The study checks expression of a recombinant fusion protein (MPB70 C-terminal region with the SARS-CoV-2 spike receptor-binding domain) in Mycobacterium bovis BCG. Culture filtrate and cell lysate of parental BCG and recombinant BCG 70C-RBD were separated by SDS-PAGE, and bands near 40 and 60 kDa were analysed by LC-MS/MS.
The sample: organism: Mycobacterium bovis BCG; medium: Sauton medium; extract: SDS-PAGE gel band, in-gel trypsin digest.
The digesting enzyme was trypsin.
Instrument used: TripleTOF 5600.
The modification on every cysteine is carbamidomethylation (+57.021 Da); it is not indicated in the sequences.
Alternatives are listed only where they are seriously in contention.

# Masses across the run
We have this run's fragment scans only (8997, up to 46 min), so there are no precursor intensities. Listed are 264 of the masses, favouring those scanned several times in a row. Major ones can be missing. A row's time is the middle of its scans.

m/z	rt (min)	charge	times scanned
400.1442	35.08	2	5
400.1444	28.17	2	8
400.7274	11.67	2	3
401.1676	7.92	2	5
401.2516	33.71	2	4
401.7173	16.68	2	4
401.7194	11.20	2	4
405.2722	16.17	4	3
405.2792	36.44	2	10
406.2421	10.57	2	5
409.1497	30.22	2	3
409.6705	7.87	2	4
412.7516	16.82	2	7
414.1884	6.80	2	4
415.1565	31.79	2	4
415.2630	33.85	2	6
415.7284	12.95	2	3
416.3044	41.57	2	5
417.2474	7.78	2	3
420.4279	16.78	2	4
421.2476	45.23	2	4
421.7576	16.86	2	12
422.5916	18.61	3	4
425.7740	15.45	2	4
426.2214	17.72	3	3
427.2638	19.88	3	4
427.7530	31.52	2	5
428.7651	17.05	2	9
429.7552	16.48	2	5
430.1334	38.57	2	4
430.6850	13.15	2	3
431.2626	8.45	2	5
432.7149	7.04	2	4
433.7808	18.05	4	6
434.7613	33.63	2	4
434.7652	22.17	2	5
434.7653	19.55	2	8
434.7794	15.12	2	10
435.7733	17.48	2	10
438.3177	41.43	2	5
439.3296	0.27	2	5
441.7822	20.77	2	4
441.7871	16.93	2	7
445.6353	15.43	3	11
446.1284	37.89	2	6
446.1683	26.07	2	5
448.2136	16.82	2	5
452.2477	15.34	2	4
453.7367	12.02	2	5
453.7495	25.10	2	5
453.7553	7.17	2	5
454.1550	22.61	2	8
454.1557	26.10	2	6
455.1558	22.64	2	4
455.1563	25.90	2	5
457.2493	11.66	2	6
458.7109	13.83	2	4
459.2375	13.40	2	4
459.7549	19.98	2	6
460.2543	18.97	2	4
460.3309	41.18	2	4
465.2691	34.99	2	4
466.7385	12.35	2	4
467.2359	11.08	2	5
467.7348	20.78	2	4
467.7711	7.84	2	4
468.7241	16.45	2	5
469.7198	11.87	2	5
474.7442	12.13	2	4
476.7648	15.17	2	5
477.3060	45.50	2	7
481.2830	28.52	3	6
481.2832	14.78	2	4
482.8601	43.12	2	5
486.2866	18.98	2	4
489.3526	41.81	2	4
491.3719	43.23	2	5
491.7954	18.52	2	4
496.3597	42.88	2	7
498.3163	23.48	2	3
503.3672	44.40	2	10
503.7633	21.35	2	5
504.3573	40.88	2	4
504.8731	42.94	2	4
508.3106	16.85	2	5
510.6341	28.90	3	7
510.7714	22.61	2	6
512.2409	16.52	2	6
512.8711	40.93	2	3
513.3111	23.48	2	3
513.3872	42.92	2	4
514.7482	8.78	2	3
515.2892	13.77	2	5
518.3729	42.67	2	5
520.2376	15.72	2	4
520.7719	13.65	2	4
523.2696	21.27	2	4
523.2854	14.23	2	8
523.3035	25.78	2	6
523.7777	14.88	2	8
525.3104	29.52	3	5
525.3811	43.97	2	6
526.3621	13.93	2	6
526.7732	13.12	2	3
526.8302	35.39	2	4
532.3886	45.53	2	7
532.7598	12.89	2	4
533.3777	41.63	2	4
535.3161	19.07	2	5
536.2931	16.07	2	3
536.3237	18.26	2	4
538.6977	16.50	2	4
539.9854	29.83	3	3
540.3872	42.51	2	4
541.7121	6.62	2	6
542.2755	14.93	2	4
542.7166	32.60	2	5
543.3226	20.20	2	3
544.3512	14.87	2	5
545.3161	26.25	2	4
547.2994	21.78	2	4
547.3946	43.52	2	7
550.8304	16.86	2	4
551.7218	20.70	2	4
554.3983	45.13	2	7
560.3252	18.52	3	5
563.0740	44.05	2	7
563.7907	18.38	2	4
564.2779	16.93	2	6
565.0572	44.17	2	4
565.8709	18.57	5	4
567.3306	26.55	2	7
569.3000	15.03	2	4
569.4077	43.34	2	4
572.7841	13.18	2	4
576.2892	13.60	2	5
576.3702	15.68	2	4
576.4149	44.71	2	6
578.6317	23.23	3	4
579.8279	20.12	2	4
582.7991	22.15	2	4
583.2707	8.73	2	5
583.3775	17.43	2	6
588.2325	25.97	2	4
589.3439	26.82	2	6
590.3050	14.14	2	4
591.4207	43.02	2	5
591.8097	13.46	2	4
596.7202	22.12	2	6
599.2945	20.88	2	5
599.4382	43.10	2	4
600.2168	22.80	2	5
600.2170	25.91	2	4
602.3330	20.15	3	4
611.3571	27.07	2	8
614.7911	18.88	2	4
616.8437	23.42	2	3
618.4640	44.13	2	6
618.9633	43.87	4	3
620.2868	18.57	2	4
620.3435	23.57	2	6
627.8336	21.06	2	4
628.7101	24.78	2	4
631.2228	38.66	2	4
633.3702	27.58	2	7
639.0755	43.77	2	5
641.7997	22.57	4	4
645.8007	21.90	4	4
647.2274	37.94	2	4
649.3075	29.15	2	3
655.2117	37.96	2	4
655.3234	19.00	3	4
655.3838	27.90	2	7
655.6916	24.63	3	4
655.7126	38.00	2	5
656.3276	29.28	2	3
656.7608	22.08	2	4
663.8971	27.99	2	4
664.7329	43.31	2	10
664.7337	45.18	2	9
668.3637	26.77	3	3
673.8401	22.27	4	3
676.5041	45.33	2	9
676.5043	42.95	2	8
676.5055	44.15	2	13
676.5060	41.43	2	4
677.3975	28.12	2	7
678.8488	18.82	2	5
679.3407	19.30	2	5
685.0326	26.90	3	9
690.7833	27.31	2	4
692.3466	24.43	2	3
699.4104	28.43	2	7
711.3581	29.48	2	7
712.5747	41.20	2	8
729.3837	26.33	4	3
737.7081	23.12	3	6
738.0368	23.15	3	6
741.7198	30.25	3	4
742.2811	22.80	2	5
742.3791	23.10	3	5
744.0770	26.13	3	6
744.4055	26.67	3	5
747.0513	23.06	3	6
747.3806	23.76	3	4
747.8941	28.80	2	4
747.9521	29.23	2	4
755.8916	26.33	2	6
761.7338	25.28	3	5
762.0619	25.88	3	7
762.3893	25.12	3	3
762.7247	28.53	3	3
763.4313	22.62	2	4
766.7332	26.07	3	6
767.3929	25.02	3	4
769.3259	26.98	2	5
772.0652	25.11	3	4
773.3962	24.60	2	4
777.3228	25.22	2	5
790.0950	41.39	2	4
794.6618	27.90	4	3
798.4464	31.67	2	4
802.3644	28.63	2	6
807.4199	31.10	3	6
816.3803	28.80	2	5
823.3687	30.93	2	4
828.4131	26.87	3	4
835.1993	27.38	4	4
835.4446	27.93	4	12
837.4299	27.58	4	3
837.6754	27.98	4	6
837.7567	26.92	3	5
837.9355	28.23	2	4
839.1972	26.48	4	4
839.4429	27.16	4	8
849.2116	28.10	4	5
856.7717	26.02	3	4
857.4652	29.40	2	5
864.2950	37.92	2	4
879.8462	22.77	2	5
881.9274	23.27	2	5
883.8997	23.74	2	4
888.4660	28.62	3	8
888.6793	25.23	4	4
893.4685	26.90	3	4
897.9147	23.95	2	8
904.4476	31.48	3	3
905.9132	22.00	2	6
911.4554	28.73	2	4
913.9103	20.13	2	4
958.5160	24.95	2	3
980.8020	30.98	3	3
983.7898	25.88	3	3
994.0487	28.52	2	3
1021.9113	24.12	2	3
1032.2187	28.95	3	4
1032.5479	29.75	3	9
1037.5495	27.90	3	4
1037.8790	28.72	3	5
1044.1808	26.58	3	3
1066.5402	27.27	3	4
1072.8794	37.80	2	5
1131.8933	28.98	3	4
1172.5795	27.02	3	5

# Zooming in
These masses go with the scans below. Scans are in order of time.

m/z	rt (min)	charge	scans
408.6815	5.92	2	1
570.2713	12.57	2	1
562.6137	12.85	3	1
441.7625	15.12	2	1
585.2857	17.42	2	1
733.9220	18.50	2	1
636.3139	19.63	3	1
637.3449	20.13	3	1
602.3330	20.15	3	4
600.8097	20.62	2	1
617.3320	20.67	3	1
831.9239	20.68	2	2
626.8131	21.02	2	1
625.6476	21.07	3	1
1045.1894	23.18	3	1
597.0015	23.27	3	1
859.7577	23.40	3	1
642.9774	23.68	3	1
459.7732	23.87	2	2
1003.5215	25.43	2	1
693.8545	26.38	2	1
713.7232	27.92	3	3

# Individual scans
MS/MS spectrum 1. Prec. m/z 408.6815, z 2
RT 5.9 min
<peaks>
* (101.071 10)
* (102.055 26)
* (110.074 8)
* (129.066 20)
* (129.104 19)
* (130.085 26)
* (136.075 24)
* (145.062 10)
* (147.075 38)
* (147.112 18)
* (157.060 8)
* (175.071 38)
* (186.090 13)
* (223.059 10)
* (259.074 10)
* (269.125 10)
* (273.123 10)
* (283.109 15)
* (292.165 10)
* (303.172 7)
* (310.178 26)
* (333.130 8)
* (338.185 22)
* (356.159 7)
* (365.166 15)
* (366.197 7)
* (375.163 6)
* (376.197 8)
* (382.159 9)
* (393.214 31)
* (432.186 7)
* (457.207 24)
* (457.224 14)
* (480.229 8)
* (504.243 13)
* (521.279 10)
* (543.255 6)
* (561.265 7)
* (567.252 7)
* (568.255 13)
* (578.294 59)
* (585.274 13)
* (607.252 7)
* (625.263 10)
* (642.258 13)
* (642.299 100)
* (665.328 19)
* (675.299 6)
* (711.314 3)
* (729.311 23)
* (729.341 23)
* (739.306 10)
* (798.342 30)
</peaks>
Fragment annotation: 642.299 -> y5; 578.294 -> y5-CH4SO; 147.075 -> a2; 175.071 -> b2; 393.214 -> y3-CH4SO; 310.178 -> y2; 130.085 -> y1-NH3; 136.075 -> Imm-Y; 457.207 -> y3; 729.311 -> y6; 665.328 -> y6-CH4SO; 147.112 -> y1; 365.166 -> y6 2+; 568.255 -> y4-NH3; 585.274 -> y4; 101.071 -> Imm-Q; 145.062 -> internal SG; 625.263 -> y5-NH3; 292.165 -> y2-H2O; 157.060 -> b2-H2O; 356.159 -> y6-H2O 2+; 711.314 -> y6-H2O
Best match: SSGQM(ox)YK, 0.99

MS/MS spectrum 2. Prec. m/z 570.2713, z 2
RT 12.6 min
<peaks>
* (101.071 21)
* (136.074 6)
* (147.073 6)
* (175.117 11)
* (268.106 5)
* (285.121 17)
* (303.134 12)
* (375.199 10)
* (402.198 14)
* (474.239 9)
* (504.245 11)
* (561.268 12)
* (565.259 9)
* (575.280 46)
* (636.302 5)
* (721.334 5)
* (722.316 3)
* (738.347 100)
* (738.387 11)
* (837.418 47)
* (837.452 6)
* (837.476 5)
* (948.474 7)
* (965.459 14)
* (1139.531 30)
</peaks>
Fragment annotation: 738.347 -> y6; 837.418 -> y7; 575.280 -> y5; 1139.531 -> parent; 101.071 -> Imm-Q; 285.121 -> b3-H2O; 402.198 -> b4; 965.459 -> y8; 303.134 -> b3; 561.268 -> parent-H2O 2+; 175.117 -> y1; 504.245 -> y4; 375.199 -> y3; 474.239 -> y8-H2O 2+; 565.259 -> b5; 136.074 -> Imm-Y; 636.302 -> b6
Best match: SSQVYAEAER, 0.99

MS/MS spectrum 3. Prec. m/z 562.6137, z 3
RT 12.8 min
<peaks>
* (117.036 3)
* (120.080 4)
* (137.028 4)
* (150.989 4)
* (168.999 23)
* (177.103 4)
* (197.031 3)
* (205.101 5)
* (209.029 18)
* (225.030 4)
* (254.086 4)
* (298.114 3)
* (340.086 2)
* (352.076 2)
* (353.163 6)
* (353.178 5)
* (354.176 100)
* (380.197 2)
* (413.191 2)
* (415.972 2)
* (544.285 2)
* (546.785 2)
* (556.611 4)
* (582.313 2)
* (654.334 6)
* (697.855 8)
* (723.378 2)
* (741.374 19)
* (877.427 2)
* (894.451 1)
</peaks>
Fragment annotation: -
Best match: unknown

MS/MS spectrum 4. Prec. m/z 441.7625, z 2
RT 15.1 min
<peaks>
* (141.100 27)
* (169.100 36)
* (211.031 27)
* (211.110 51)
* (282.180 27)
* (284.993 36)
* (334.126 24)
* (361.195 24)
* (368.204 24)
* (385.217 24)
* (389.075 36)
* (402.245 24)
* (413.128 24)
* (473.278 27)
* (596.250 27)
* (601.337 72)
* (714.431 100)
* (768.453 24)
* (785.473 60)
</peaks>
Fragment annotation: 714.431 -> y6; 601.337 -> y5; 785.473 -> y7; 169.100 -> b2; 141.100 -> a2; 282.180 -> b3; 473.278 -> y4; 385.217 -> y3-NH3; 402.245 -> y3
Best match: PAIQALNR, 0.99

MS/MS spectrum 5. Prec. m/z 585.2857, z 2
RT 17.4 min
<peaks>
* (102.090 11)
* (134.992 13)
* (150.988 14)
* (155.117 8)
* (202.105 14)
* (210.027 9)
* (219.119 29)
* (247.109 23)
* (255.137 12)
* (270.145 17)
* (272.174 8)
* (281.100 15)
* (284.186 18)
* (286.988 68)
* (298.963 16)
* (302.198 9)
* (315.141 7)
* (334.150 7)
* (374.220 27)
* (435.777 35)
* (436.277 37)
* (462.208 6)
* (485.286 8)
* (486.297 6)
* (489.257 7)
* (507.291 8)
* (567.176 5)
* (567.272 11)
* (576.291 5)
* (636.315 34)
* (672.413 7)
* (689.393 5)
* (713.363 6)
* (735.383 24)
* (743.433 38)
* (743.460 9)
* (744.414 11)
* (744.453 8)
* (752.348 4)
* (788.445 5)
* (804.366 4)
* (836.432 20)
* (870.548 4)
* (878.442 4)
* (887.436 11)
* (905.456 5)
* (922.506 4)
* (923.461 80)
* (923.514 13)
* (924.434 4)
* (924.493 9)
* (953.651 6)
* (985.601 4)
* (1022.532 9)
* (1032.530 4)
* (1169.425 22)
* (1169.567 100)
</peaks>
Fragment annotation: 1169.567 -> parent; 923.461 -> y9; 636.315 -> y6; 219.119 -> a2; 374.220 -> y4; 735.383 -> y7; 247.109 -> b2; 836.432 -> y8; 270.145 -> b3-CH4SO; 1022.532 -> y10; 334.150 -> b3; 576.291 -> parent-H2O 2+; 905.456 -> y9-H2O; 924.434 -> b9
Best match: M(ox)VSTVFDGAAR, 0.99

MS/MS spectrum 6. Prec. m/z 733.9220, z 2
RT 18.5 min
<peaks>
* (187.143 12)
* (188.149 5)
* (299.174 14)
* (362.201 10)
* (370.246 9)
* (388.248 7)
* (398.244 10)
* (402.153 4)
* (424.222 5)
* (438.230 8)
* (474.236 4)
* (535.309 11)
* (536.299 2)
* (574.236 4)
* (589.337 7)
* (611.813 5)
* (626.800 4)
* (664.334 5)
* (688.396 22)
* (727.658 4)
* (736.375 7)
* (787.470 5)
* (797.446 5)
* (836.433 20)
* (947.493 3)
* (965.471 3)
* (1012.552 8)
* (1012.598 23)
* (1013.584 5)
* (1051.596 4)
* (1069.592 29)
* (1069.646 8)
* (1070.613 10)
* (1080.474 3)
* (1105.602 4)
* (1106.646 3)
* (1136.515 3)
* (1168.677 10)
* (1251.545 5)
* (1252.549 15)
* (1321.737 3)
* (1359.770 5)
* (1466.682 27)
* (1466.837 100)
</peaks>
Fragment annotation: 1466.837 -> parent; 1069.592 -> y10; 1012.598 -> y9; 688.396 -> y6; 299.174 -> b3; 535.309 -> y10 2+; 362.201 -> y3; 398.244 -> b4; 1168.677 -> y11; 370.246 -> a4; 438.230 -> b5-NH3; 589.337 -> y5; 787.470 -> y7; 1051.596 -> y10-H2O
Best match: VAQVGPQVVNINTK, 0.99

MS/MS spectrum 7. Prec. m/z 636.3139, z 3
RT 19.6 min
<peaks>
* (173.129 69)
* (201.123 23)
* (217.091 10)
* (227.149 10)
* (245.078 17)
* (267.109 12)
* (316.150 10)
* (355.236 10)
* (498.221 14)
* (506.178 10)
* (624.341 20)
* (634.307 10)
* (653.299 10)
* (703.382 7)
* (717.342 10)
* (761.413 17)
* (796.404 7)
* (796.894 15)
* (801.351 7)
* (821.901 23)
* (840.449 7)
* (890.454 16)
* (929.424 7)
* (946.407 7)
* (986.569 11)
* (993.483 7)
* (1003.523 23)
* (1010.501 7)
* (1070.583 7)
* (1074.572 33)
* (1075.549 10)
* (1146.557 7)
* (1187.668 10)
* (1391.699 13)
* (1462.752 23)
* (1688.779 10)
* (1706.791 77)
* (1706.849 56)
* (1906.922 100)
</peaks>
Fragment annotation: 1706.791 -> y15; 173.129 -> a2; 1074.572 -> y9; 1462.752 -> y13; 201.123 -> b2; 1003.523 -> y8; 624.341 -> y5; 761.413 -> y6; 245.078 -> internal DE; 890.454 -> y7; 498.221 -> b5-H2O; 1391.699 -> y12; 267.109 -> internal EH; 1187.668 -> y10; 316.150 -> b3; 355.236 -> internal GLAI; 1688.779 -> y15-H2O; 796.404 -> y14 2+; 1146.557 -> b11
Best match: SIDEAM(ox)GLAIEHSYQVK, 0.99

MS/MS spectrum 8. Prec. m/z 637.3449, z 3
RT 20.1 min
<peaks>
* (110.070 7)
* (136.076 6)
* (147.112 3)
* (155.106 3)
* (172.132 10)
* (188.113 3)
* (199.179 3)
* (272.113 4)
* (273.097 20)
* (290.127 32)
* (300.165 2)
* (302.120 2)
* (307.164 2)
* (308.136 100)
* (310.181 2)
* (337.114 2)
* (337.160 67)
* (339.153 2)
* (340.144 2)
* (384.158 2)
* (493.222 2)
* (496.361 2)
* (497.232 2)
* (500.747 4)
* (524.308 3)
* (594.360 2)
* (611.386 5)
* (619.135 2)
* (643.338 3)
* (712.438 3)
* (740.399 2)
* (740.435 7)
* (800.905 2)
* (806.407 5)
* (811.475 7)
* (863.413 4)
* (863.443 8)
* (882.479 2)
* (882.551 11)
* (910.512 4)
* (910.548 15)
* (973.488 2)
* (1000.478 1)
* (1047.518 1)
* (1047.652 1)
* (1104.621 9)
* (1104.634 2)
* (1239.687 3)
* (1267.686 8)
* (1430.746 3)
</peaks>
Fragment annotation: 910.548 -> b8; 1104.621 -> b10; 863.443 -> y7; 1267.686 -> b11; 740.435 -> b6; 110.070 -> Imm-H; 811.475 -> b7; 136.076 -> Imm-Y; 611.386 -> b5; 806.407 -> y6; 500.747 -> y8 2+; 524.308 -> b9 2+; 712.438 -> a6; 199.179 -> a2; 147.112 -> y1; 1239.687 -> a11; 643.338 -> y5; 1430.746 -> b12; 384.158 -> internal GYY; 310.181 -> y2; 594.360 -> b5-NH3; 496.361 -> b4; 1000.478 -> y8
Best match: LIIRDEAVHGYYIGYK, 0.99

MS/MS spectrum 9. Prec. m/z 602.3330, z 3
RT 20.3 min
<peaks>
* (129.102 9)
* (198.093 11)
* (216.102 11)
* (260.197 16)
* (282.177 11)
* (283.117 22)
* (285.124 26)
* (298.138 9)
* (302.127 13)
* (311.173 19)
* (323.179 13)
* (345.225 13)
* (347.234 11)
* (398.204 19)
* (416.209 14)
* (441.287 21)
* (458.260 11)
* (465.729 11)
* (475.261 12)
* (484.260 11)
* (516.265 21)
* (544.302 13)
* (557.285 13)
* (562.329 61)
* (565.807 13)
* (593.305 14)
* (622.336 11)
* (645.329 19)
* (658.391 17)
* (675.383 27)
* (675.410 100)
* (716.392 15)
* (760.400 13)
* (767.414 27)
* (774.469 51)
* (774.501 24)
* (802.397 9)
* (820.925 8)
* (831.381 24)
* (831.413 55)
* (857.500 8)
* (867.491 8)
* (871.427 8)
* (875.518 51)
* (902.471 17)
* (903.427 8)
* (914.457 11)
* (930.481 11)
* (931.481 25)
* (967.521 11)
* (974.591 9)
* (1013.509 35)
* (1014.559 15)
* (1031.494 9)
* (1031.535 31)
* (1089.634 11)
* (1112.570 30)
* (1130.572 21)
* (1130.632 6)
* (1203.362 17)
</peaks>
Fragment annotation: 675.410 -> y6; 562.329 -> y5; 831.413 -> b9; 875.518 -> y8; 774.469 -> y7; 1013.509 -> b11-H2O; 1031.535 -> b11; 1112.570 -> b12-H2O; 767.414 -> b9-CH4SO; 441.287 -> b5; 516.265 -> b11 2+; 1130.572 -> b12; 645.329 -> b7; 658.391 -> y6-NH3; 260.197 -> y2; 716.392 -> b8; 416.209 -> b9 2+; 323.179 -> b7 2+; 544.302 -> y5-H2O; 565.807 -> b12 2+; 557.285 -> b12-NH3 2+; 282.177 -> b3-NH3; 347.234 -> y3; 216.102 -> internal SQ; 458.260 -> y4-NH3; 622.336 -> b13 2+; 930.481 -> b10; 1089.634 -> y10; 129.102 -> y1-H2O; 974.591 -> y9; 820.925 -> b17-H2O 2+; 857.500 -> y8-H2O
Best match: KLGAAM(ox)GADVTVLSQSLK, 0.99

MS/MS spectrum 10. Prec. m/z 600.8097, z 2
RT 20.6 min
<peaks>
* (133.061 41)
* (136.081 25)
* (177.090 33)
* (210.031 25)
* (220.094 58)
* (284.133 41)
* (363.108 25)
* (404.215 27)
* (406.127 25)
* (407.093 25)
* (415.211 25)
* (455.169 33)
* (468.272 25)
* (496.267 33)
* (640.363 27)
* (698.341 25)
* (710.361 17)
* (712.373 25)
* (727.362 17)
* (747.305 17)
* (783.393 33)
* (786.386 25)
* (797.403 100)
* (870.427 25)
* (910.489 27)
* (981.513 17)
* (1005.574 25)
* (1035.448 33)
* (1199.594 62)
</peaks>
Fragment annotation: 797.403 -> b8; 220.094 -> y2; 133.061 -> y1; 404.215 -> y4; 910.489 -> b9; 786.386 -> y8; 415.211 -> b4; 698.341 -> b7; 981.513 -> b10
Best match: VVTDPDAVLASN, 0.99

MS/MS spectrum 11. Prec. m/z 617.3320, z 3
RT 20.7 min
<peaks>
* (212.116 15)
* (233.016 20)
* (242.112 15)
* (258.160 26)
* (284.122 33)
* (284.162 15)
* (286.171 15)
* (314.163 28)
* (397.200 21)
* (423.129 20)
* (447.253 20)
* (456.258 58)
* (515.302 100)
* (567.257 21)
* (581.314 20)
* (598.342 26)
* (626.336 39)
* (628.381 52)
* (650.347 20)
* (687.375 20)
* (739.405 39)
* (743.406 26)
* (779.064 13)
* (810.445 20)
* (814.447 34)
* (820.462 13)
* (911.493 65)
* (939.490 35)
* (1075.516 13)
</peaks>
Fragment annotation: 515.302 -> y5; 911.493 -> y9; 456.258 -> y9 2+; 628.381 -> y6; 626.336 -> b8; 739.405 -> b9; 939.490 -> b11; 814.447 -> y8; 743.406 -> y7; 447.253 -> y9-H2O 2+; 810.445 -> b10; 284.162 -> internal PSV
Best match: AAAAGGQVIAEPADIPSVGR, 0.90

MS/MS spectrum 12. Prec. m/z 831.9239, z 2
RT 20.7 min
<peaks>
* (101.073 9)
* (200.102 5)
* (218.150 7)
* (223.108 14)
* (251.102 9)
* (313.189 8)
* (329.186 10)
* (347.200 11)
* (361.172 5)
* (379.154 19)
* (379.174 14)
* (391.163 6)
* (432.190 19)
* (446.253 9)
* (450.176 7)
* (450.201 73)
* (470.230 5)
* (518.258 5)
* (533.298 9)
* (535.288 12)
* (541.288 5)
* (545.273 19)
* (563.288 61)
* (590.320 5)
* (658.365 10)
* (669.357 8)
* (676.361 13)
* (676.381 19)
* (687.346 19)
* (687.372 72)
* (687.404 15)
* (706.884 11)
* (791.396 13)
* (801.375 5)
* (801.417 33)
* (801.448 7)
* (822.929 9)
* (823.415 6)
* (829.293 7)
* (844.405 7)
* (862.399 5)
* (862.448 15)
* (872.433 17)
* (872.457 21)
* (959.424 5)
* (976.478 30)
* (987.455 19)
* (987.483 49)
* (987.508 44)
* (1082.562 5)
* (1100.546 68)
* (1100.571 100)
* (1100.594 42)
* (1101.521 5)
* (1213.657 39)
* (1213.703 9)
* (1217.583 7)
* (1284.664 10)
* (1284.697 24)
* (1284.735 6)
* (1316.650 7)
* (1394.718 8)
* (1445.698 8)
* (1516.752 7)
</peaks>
Fragment annotation: 450.201 -> b4; 687.372 -> y7; 1100.546 -> y11; 563.288 -> b5; 987.483 -> y10; 1213.657 -> y12; 801.417 -> y8; 976.478 -> b9; 872.457 -> y9; 545.273 -> b5-H2O; 432.190 -> b4-H2O; 862.448 -> b8; 223.108 -> a2; 676.361 -> b6; 791.396 -> b7; 535.288 -> a5; 347.200 -> y3; 706.884 -> y14 2+; 329.186 -> y3-H2O; 1284.664 -> y13; 658.365 -> b6-H2O; 533.298 -> y5; 251.102 -> b2; 822.929 -> parent-H2O 2+; 446.253 -> y4; 1394.718 -> y14-H2O; 313.189 -> internal QAI; 1445.698 -> b14; 669.357 -> y7-H2O; 218.150 -> y2; 1316.650 -> b13; 1217.583 -> b12; 1516.752 -> b15; 844.405 -> b8-H2O; 823.415 -> parent-NH3 2+; 200.102 -> internal QA; 470.230 -> internal PGSVE; 590.320 -> y6; 1082.562 -> y11-H2O
Best match: SYQAILDANPGSVEAK, 0.99

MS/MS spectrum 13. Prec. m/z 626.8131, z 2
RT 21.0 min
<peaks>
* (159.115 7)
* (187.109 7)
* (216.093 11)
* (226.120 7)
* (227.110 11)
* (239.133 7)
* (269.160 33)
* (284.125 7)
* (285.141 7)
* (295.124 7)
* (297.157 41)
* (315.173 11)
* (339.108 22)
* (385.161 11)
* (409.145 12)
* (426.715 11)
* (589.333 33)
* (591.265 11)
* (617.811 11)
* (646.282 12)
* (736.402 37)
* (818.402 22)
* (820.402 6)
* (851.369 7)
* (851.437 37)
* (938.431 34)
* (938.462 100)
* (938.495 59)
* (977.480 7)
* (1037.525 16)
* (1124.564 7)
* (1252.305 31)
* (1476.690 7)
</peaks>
Fragment annotation: 938.462 -> y8; 297.157 -> b4-H2O; 851.437 -> y7; 736.402 -> y6; 589.333 -> y5; 1037.525 -> y9; 646.282 -> b7-H2O; 617.811 -> parent-H2O 2+; 159.115 -> internal SV-CO; 187.109 -> internal SV; 1124.564 -> y10
Best match: GASVSDFAEITR, 0.99

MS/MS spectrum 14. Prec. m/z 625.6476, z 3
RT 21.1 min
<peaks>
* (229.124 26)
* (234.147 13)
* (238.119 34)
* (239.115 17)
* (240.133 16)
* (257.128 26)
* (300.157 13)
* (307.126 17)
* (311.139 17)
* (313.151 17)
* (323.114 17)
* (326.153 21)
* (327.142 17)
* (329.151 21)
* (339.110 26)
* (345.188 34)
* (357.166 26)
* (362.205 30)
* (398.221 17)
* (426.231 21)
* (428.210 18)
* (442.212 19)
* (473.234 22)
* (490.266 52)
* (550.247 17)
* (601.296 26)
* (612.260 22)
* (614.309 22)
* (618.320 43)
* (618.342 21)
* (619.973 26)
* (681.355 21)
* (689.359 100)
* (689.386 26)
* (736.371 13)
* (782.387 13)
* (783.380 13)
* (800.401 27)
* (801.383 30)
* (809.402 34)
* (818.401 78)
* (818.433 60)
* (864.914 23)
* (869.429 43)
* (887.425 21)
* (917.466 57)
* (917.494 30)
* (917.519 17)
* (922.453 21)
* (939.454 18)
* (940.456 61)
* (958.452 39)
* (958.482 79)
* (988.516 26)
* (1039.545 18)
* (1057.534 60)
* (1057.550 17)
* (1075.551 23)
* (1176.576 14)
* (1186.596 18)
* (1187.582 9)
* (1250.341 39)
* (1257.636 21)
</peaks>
Fragment annotation: 689.359 -> y6; 818.401 -> y7; 940.456 -> b10-H2O; 1057.534 -> b11; 917.466 -> y8; 490.266 -> y4; 618.320 -> y5; 869.429 -> b9-H2O; 958.452 -> b10; 345.188 -> y6 2+; 809.402 -> y15 2+; 801.383 -> y7-NH3; 362.205 -> y3; 800.401 -> b8; 257.128 -> internal QQ; 601.296 -> y5-NH3; 619.973 -> parent-NH3 3+; 988.516 -> y9; 1075.551 -> y10; 473.234 -> y4-NH3; 426.231 -> b5; 887.425 -> b9; 1257.636 -> b13; 442.212 -> internal PASW; 1186.596 -> b12; 313.151 -> internal GSPA; 240.133 -> b3-H2O; 1176.576 -> y11; 234.147 -> y2; 300.157 -> internal AVE; 782.387 -> b8-H2O
Best match: IGSPASWTSAVEAQQQSK, 0.99

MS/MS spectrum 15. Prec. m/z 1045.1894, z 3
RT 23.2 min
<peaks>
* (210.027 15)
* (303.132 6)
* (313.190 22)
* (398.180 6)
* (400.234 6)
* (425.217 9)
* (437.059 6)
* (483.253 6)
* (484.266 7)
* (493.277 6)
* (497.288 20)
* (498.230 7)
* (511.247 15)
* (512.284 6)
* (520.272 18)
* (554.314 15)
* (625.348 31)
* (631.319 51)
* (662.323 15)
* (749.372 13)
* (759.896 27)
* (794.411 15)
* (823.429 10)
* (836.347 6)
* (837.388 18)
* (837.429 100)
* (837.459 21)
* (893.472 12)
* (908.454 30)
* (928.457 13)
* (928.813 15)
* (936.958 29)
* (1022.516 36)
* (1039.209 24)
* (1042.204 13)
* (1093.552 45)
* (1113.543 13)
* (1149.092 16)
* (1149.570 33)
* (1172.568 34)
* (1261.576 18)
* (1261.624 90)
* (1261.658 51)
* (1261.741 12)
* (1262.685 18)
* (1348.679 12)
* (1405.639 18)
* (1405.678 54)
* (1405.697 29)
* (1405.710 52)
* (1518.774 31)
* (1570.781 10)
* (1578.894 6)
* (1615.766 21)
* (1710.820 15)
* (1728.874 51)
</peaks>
Fragment annotation: 837.429 -> y8; 1261.624 -> y13; 1405.678 -> y15; 631.319 -> y13 2+; 1728.874 -> b16; 1093.552 -> y11; 1022.516 -> y10; 1172.568 -> b11; 625.348 -> y6; 1518.774 -> y16; 908.454 -> y9; 936.958 -> b18 2+; 759.896 -> y16 2+; 1039.209 -> parent-H2O 3+; 313.190 -> internal PSK; 1615.766 -> b15; 497.288 -> y4; 1149.092 -> b23 2+; 928.813 -> y28 3+; 554.314 -> y5; 662.323 -> b6; 1710.820 -> b16-H2O; 928.457 -> b18-NH3 2+; 1113.543 -> b22 2+; 1348.679 -> y14; 425.217 -> internal PAANA; 400.234 -> y3
Best match: FSDPSKPN(deam)GQIWTGVIGSPAANAPDAGPPQR, 0.80

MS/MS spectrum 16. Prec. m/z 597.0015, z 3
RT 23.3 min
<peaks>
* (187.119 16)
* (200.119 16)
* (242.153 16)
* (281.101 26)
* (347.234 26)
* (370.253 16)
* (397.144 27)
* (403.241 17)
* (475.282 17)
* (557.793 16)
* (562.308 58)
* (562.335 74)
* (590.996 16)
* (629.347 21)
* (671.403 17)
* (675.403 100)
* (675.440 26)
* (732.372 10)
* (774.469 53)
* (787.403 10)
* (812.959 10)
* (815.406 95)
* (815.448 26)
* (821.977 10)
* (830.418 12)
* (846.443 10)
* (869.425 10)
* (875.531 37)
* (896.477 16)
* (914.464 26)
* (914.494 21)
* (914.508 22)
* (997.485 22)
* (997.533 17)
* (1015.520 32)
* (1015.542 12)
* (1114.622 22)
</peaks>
Relative to scan 9, the neutral mass is about 15.99 Da lighter. Recurring here: that scan's y3, y6, y7 and y8. Moved by the same mass: scan 9's b7 to 629.347, b9 to 815.406, b11 to 1015.520.
Fragment annotation: 675.403 -> y6; 815.406 -> b9; 774.469 -> y7; 875.531 -> y8; 1015.520 -> b11; 347.234 -> y3; 914.464 -> b10; 629.347 -> b7; 475.282 -> y4; 997.533 -> b11-H2O; 896.477 -> b10-H2O; 557.793 -> b12 2+; 590.996 -> parent-H2O 3+
Best match: KLGAAMGADVTVLSQSLK, 0.90

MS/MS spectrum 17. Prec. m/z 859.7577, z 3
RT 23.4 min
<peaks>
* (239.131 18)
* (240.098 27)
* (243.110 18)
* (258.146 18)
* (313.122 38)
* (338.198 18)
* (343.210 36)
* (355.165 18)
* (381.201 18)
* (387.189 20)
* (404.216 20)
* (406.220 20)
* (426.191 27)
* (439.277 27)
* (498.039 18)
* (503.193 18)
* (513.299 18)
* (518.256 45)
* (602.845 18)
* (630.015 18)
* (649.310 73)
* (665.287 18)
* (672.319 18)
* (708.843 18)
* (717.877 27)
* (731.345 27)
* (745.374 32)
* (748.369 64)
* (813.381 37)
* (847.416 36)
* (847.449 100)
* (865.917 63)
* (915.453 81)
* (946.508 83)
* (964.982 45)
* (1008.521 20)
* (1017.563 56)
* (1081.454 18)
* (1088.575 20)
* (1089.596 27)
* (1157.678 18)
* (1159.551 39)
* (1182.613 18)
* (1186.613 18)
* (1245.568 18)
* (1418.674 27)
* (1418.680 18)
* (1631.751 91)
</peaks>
Fragment annotation: 847.449 -> y7; 1631.751 -> b19; 946.508 -> y8; 649.310 -> y5; 748.369 -> y6; 518.256 -> y4; 1159.551 -> b13; 813.381 -> b10-H2O; 426.191 -> b5-H2O; 731.345 -> y6-NH3; 387.189 -> y3-NH3; 404.216 -> y3; 1088.575 -> y10; 503.193 -> internal MNQE; 243.110 -> internal NQ; 258.146 -> y2-H2O; 1418.680 -> y14
Best match: GDGTITAGSASQISDGAAAVVVMNQEK, 0.90

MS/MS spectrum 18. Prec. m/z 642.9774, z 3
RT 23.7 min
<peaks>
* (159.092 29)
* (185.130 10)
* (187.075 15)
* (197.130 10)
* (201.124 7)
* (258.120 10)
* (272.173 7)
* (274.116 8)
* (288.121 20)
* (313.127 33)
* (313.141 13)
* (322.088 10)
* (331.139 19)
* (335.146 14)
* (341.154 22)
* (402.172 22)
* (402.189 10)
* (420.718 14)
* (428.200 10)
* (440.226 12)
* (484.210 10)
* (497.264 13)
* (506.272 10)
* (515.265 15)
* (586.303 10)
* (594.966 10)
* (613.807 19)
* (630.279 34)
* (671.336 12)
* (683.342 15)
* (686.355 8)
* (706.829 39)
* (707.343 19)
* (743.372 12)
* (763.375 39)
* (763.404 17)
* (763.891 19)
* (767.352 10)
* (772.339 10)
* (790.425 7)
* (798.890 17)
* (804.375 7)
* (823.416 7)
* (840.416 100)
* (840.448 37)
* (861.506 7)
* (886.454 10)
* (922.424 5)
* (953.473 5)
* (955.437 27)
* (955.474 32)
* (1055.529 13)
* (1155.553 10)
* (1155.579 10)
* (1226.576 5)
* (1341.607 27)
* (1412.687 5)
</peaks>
Fragment annotation: 840.416 -> y7; 706.829 -> y13 2+; 763.375 -> y14 2+; 630.279 -> y5; 313.127 -> b3-H2O; 159.092 -> Imm-W; 1341.607 -> y12; 955.437 -> y8; 402.172 -> b4; 613.807 -> y11 2+; 331.139 -> b3; 798.890 -> y15 2+; 515.265 -> b5; 335.146 -> y2; 420.718 -> y7 2+; 743.372 -> y6; 185.130 -> internal AL; 506.272 -> internal PLGTH; 586.303 -> b6; 1155.553 -> y10; 274.116 -> internal SW; 201.124 -> internal TV; 1226.576 -> y11
Best match: GSWALADATVDPLGTHCR, 0.99

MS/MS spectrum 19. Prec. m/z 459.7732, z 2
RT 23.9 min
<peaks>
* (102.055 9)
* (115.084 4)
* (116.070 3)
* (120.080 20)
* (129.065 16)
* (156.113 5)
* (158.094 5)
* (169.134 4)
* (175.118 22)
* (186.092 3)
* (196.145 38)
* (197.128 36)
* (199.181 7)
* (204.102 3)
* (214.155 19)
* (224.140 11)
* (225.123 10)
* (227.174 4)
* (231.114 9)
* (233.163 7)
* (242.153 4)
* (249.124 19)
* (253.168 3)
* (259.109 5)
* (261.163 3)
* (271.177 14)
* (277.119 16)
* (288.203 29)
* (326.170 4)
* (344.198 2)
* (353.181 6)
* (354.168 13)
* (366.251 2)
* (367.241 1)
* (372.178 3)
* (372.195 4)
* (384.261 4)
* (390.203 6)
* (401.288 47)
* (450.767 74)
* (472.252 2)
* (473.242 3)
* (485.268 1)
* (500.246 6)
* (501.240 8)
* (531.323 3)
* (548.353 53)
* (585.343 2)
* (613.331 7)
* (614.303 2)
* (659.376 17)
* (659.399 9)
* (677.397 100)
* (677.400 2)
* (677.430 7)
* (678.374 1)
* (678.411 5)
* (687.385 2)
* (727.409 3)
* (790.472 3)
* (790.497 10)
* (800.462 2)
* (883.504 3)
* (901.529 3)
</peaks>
Fragment annotation: 677.397 -> y5; 450.767 -> parent-H2O 2+; 548.353 -> y4; 401.288 -> y3; 288.203 -> y2; 175.118 -> y1; 120.080 -> Imm-F; 214.155 -> a2; 249.124 -> internal EF-CO; 277.119 -> internal EF; 271.177 -> y2-NH3; 354.168 -> b3-NH3; 224.140 -> b2-H2O; 225.123 -> b2-NH3; 102.055 -> Imm-E; 659.399 -> y5-H2O; 501.240 -> b4-NH3; 199.181 -> internal LI-CO; 613.331 -> b5-H2O; 500.246 -> b4-H2O; 353.181 -> b3-H2O; 390.203 -> internal IEF; 158.094 -> y1-NH3; 259.109 -> internal EF-H2O; 384.261 -> y3-NH3; 242.153 -> b2; 227.174 -> internal LI; 531.323 -> y4-NH3; 790.472 -> y6; 727.409 -> b6-NH3
Best match: QIEFLIR, 0.99

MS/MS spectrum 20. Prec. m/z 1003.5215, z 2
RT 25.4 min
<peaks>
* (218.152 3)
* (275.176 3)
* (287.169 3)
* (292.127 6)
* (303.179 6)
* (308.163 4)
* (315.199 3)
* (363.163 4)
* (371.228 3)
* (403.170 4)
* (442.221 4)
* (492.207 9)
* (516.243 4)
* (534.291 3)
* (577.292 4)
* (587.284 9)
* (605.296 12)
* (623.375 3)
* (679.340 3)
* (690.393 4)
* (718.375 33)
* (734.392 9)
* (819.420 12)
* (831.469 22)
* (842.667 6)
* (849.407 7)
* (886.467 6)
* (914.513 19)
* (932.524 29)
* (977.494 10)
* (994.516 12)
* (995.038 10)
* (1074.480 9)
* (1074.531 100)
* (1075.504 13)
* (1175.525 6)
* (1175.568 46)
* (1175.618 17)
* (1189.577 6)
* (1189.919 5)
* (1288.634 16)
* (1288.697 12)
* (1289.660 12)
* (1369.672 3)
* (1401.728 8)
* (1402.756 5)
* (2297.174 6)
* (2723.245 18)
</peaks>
Fragment annotation: 1074.531 -> y12; 1175.568 -> y13; 718.375 -> b7; 932.524 -> b9; 831.469 -> b8; 914.513 -> b9-H2O; 1288.634 -> y14; 994.516 -> parent-H2O 2+; 605.296 -> b6; 492.207 -> b5; 587.284 -> b6-H2O; 734.392 -> y8; 1401.728 -> y15; 849.407 -> y9; 292.127 -> b3; 886.467 -> y19 2+; 363.163 -> b4; 218.152 -> y2
Best match: AYGAELILTPGADGMSGAIAK, 0.99

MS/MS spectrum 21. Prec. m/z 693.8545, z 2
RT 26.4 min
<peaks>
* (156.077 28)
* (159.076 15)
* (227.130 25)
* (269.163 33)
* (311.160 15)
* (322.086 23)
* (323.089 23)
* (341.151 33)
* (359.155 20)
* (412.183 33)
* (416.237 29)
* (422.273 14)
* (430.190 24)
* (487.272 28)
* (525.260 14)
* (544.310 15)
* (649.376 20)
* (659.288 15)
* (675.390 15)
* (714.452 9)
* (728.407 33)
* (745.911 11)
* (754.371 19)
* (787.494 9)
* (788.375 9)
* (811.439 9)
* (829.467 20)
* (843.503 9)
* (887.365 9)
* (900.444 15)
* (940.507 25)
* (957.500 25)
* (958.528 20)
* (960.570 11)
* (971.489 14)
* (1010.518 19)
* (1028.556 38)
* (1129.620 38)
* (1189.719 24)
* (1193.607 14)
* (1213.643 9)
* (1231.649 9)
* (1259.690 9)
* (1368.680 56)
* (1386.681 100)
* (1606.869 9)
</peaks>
Fragment annotation: 1129.620 -> y10; 1028.556 -> y9; 341.151 -> b4-H2O; 269.163 -> y2; 412.183 -> b5-H2O; 728.407 -> y6; 416.237 -> y3; 487.272 -> y4; 156.077 -> y1; 940.507 -> y8-NH3; 957.500 -> y8; 430.190 -> b5; 829.467 -> y7; 359.155 -> b4; 754.371 -> b8-H2O; 159.076 -> a2; 659.288 -> b7; 900.444 -> b9; 971.489 -> b10; 811.439 -> y7-H2O; 1213.643 -> b12-H2O; 1231.649 -> b12
Best match: DAATAQTLQAFLH, 0.99

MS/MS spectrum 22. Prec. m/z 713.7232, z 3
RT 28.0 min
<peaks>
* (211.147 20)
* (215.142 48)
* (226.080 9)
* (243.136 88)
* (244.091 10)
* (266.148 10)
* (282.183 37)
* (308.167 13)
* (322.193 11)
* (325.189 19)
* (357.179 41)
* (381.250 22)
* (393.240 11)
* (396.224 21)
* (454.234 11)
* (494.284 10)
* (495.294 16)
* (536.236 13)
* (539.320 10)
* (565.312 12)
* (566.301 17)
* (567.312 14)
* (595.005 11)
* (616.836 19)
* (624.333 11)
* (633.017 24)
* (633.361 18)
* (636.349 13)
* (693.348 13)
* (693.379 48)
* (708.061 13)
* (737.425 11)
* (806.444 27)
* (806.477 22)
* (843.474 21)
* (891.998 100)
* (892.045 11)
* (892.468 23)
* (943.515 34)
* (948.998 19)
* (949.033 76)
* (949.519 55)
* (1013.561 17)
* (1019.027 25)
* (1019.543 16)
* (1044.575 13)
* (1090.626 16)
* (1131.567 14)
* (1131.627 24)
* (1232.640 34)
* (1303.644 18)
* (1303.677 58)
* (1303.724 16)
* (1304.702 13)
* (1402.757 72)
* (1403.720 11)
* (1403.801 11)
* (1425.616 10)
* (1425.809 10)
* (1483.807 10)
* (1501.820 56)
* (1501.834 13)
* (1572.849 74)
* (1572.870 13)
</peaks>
Fragment annotation: 891.998 -> y18 2+; 243.136 -> b2; 949.033 -> y19 2+; 1572.849 -> y16; 1402.757 -> y14; 1303.677 -> y13; 1501.820 -> y15; 215.142 -> a2; 693.379 -> y7; 357.179 -> b3; 282.183 -> internal PLA; 943.515 -> y9; 1232.640 -> y12; 806.444 -> y8; 633.017 -> y19 3+; 381.250 -> internal PLAV; 843.474 -> y17 2+; 396.224 -> internal NPLA; 211.147 -> internal PL; 325.189 -> internal NPL; 616.836 -> y12 2+; 566.301 -> y11 2+; 1013.561 -> y20 2+; 567.312 -> b5; 708.061 -> parent-NH3 3+; 636.349 -> y6; 1044.575 -> y10; 565.312 -> y5; 322.193 -> y2; 454.234 -> b4; 595.005 -> y18 3+; 737.425 -> b7; 1483.807 -> y15-H2O; 539.320 -> a5; 494.284 -> y4
Best match: IENPLAVVATSTHLGAATAFR, 0.99

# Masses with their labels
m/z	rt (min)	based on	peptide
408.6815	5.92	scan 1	SSGQM(ox)YK
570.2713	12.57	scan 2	SSQVYAEAER
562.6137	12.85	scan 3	unlabelled
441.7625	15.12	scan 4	PAIQALNR
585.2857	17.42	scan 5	M(ox)VSTVFDGAAR
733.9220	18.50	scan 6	VAQVGPQVVNINTK
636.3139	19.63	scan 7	SIDEAM(ox)GLAIEHSYQVK
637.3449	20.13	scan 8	LIIRDEAVHGYYIGYK
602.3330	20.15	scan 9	KLGAAM(ox)GADVTVLSQSLK
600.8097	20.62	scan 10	VVTDPDAVLASN
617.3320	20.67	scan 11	AAAAGGQVIAEPADIPSVGR
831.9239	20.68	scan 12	SYQAILDANPGSVEAK
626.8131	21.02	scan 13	GASVSDFAEITR
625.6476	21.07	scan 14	IGSPASWTSAVEAQQQSK
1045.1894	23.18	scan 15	FSDPSKPN(deam)GQIWTGVIGSPAANAPDAGPPQR (uncertain)
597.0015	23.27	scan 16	KLGAAMGADVTVLSQSLK
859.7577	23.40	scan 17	GDGTITAGSASQISDGAAAVVVMNQEK
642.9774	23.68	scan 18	GSWALADATVDPLGTHCR
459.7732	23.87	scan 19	QIEFLIR
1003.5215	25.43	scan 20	AYGAELILTPGADGMSGAIAK
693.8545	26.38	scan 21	DAATAQTLQAFLH
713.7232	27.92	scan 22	IENPLAVVATSTHLGAATAFR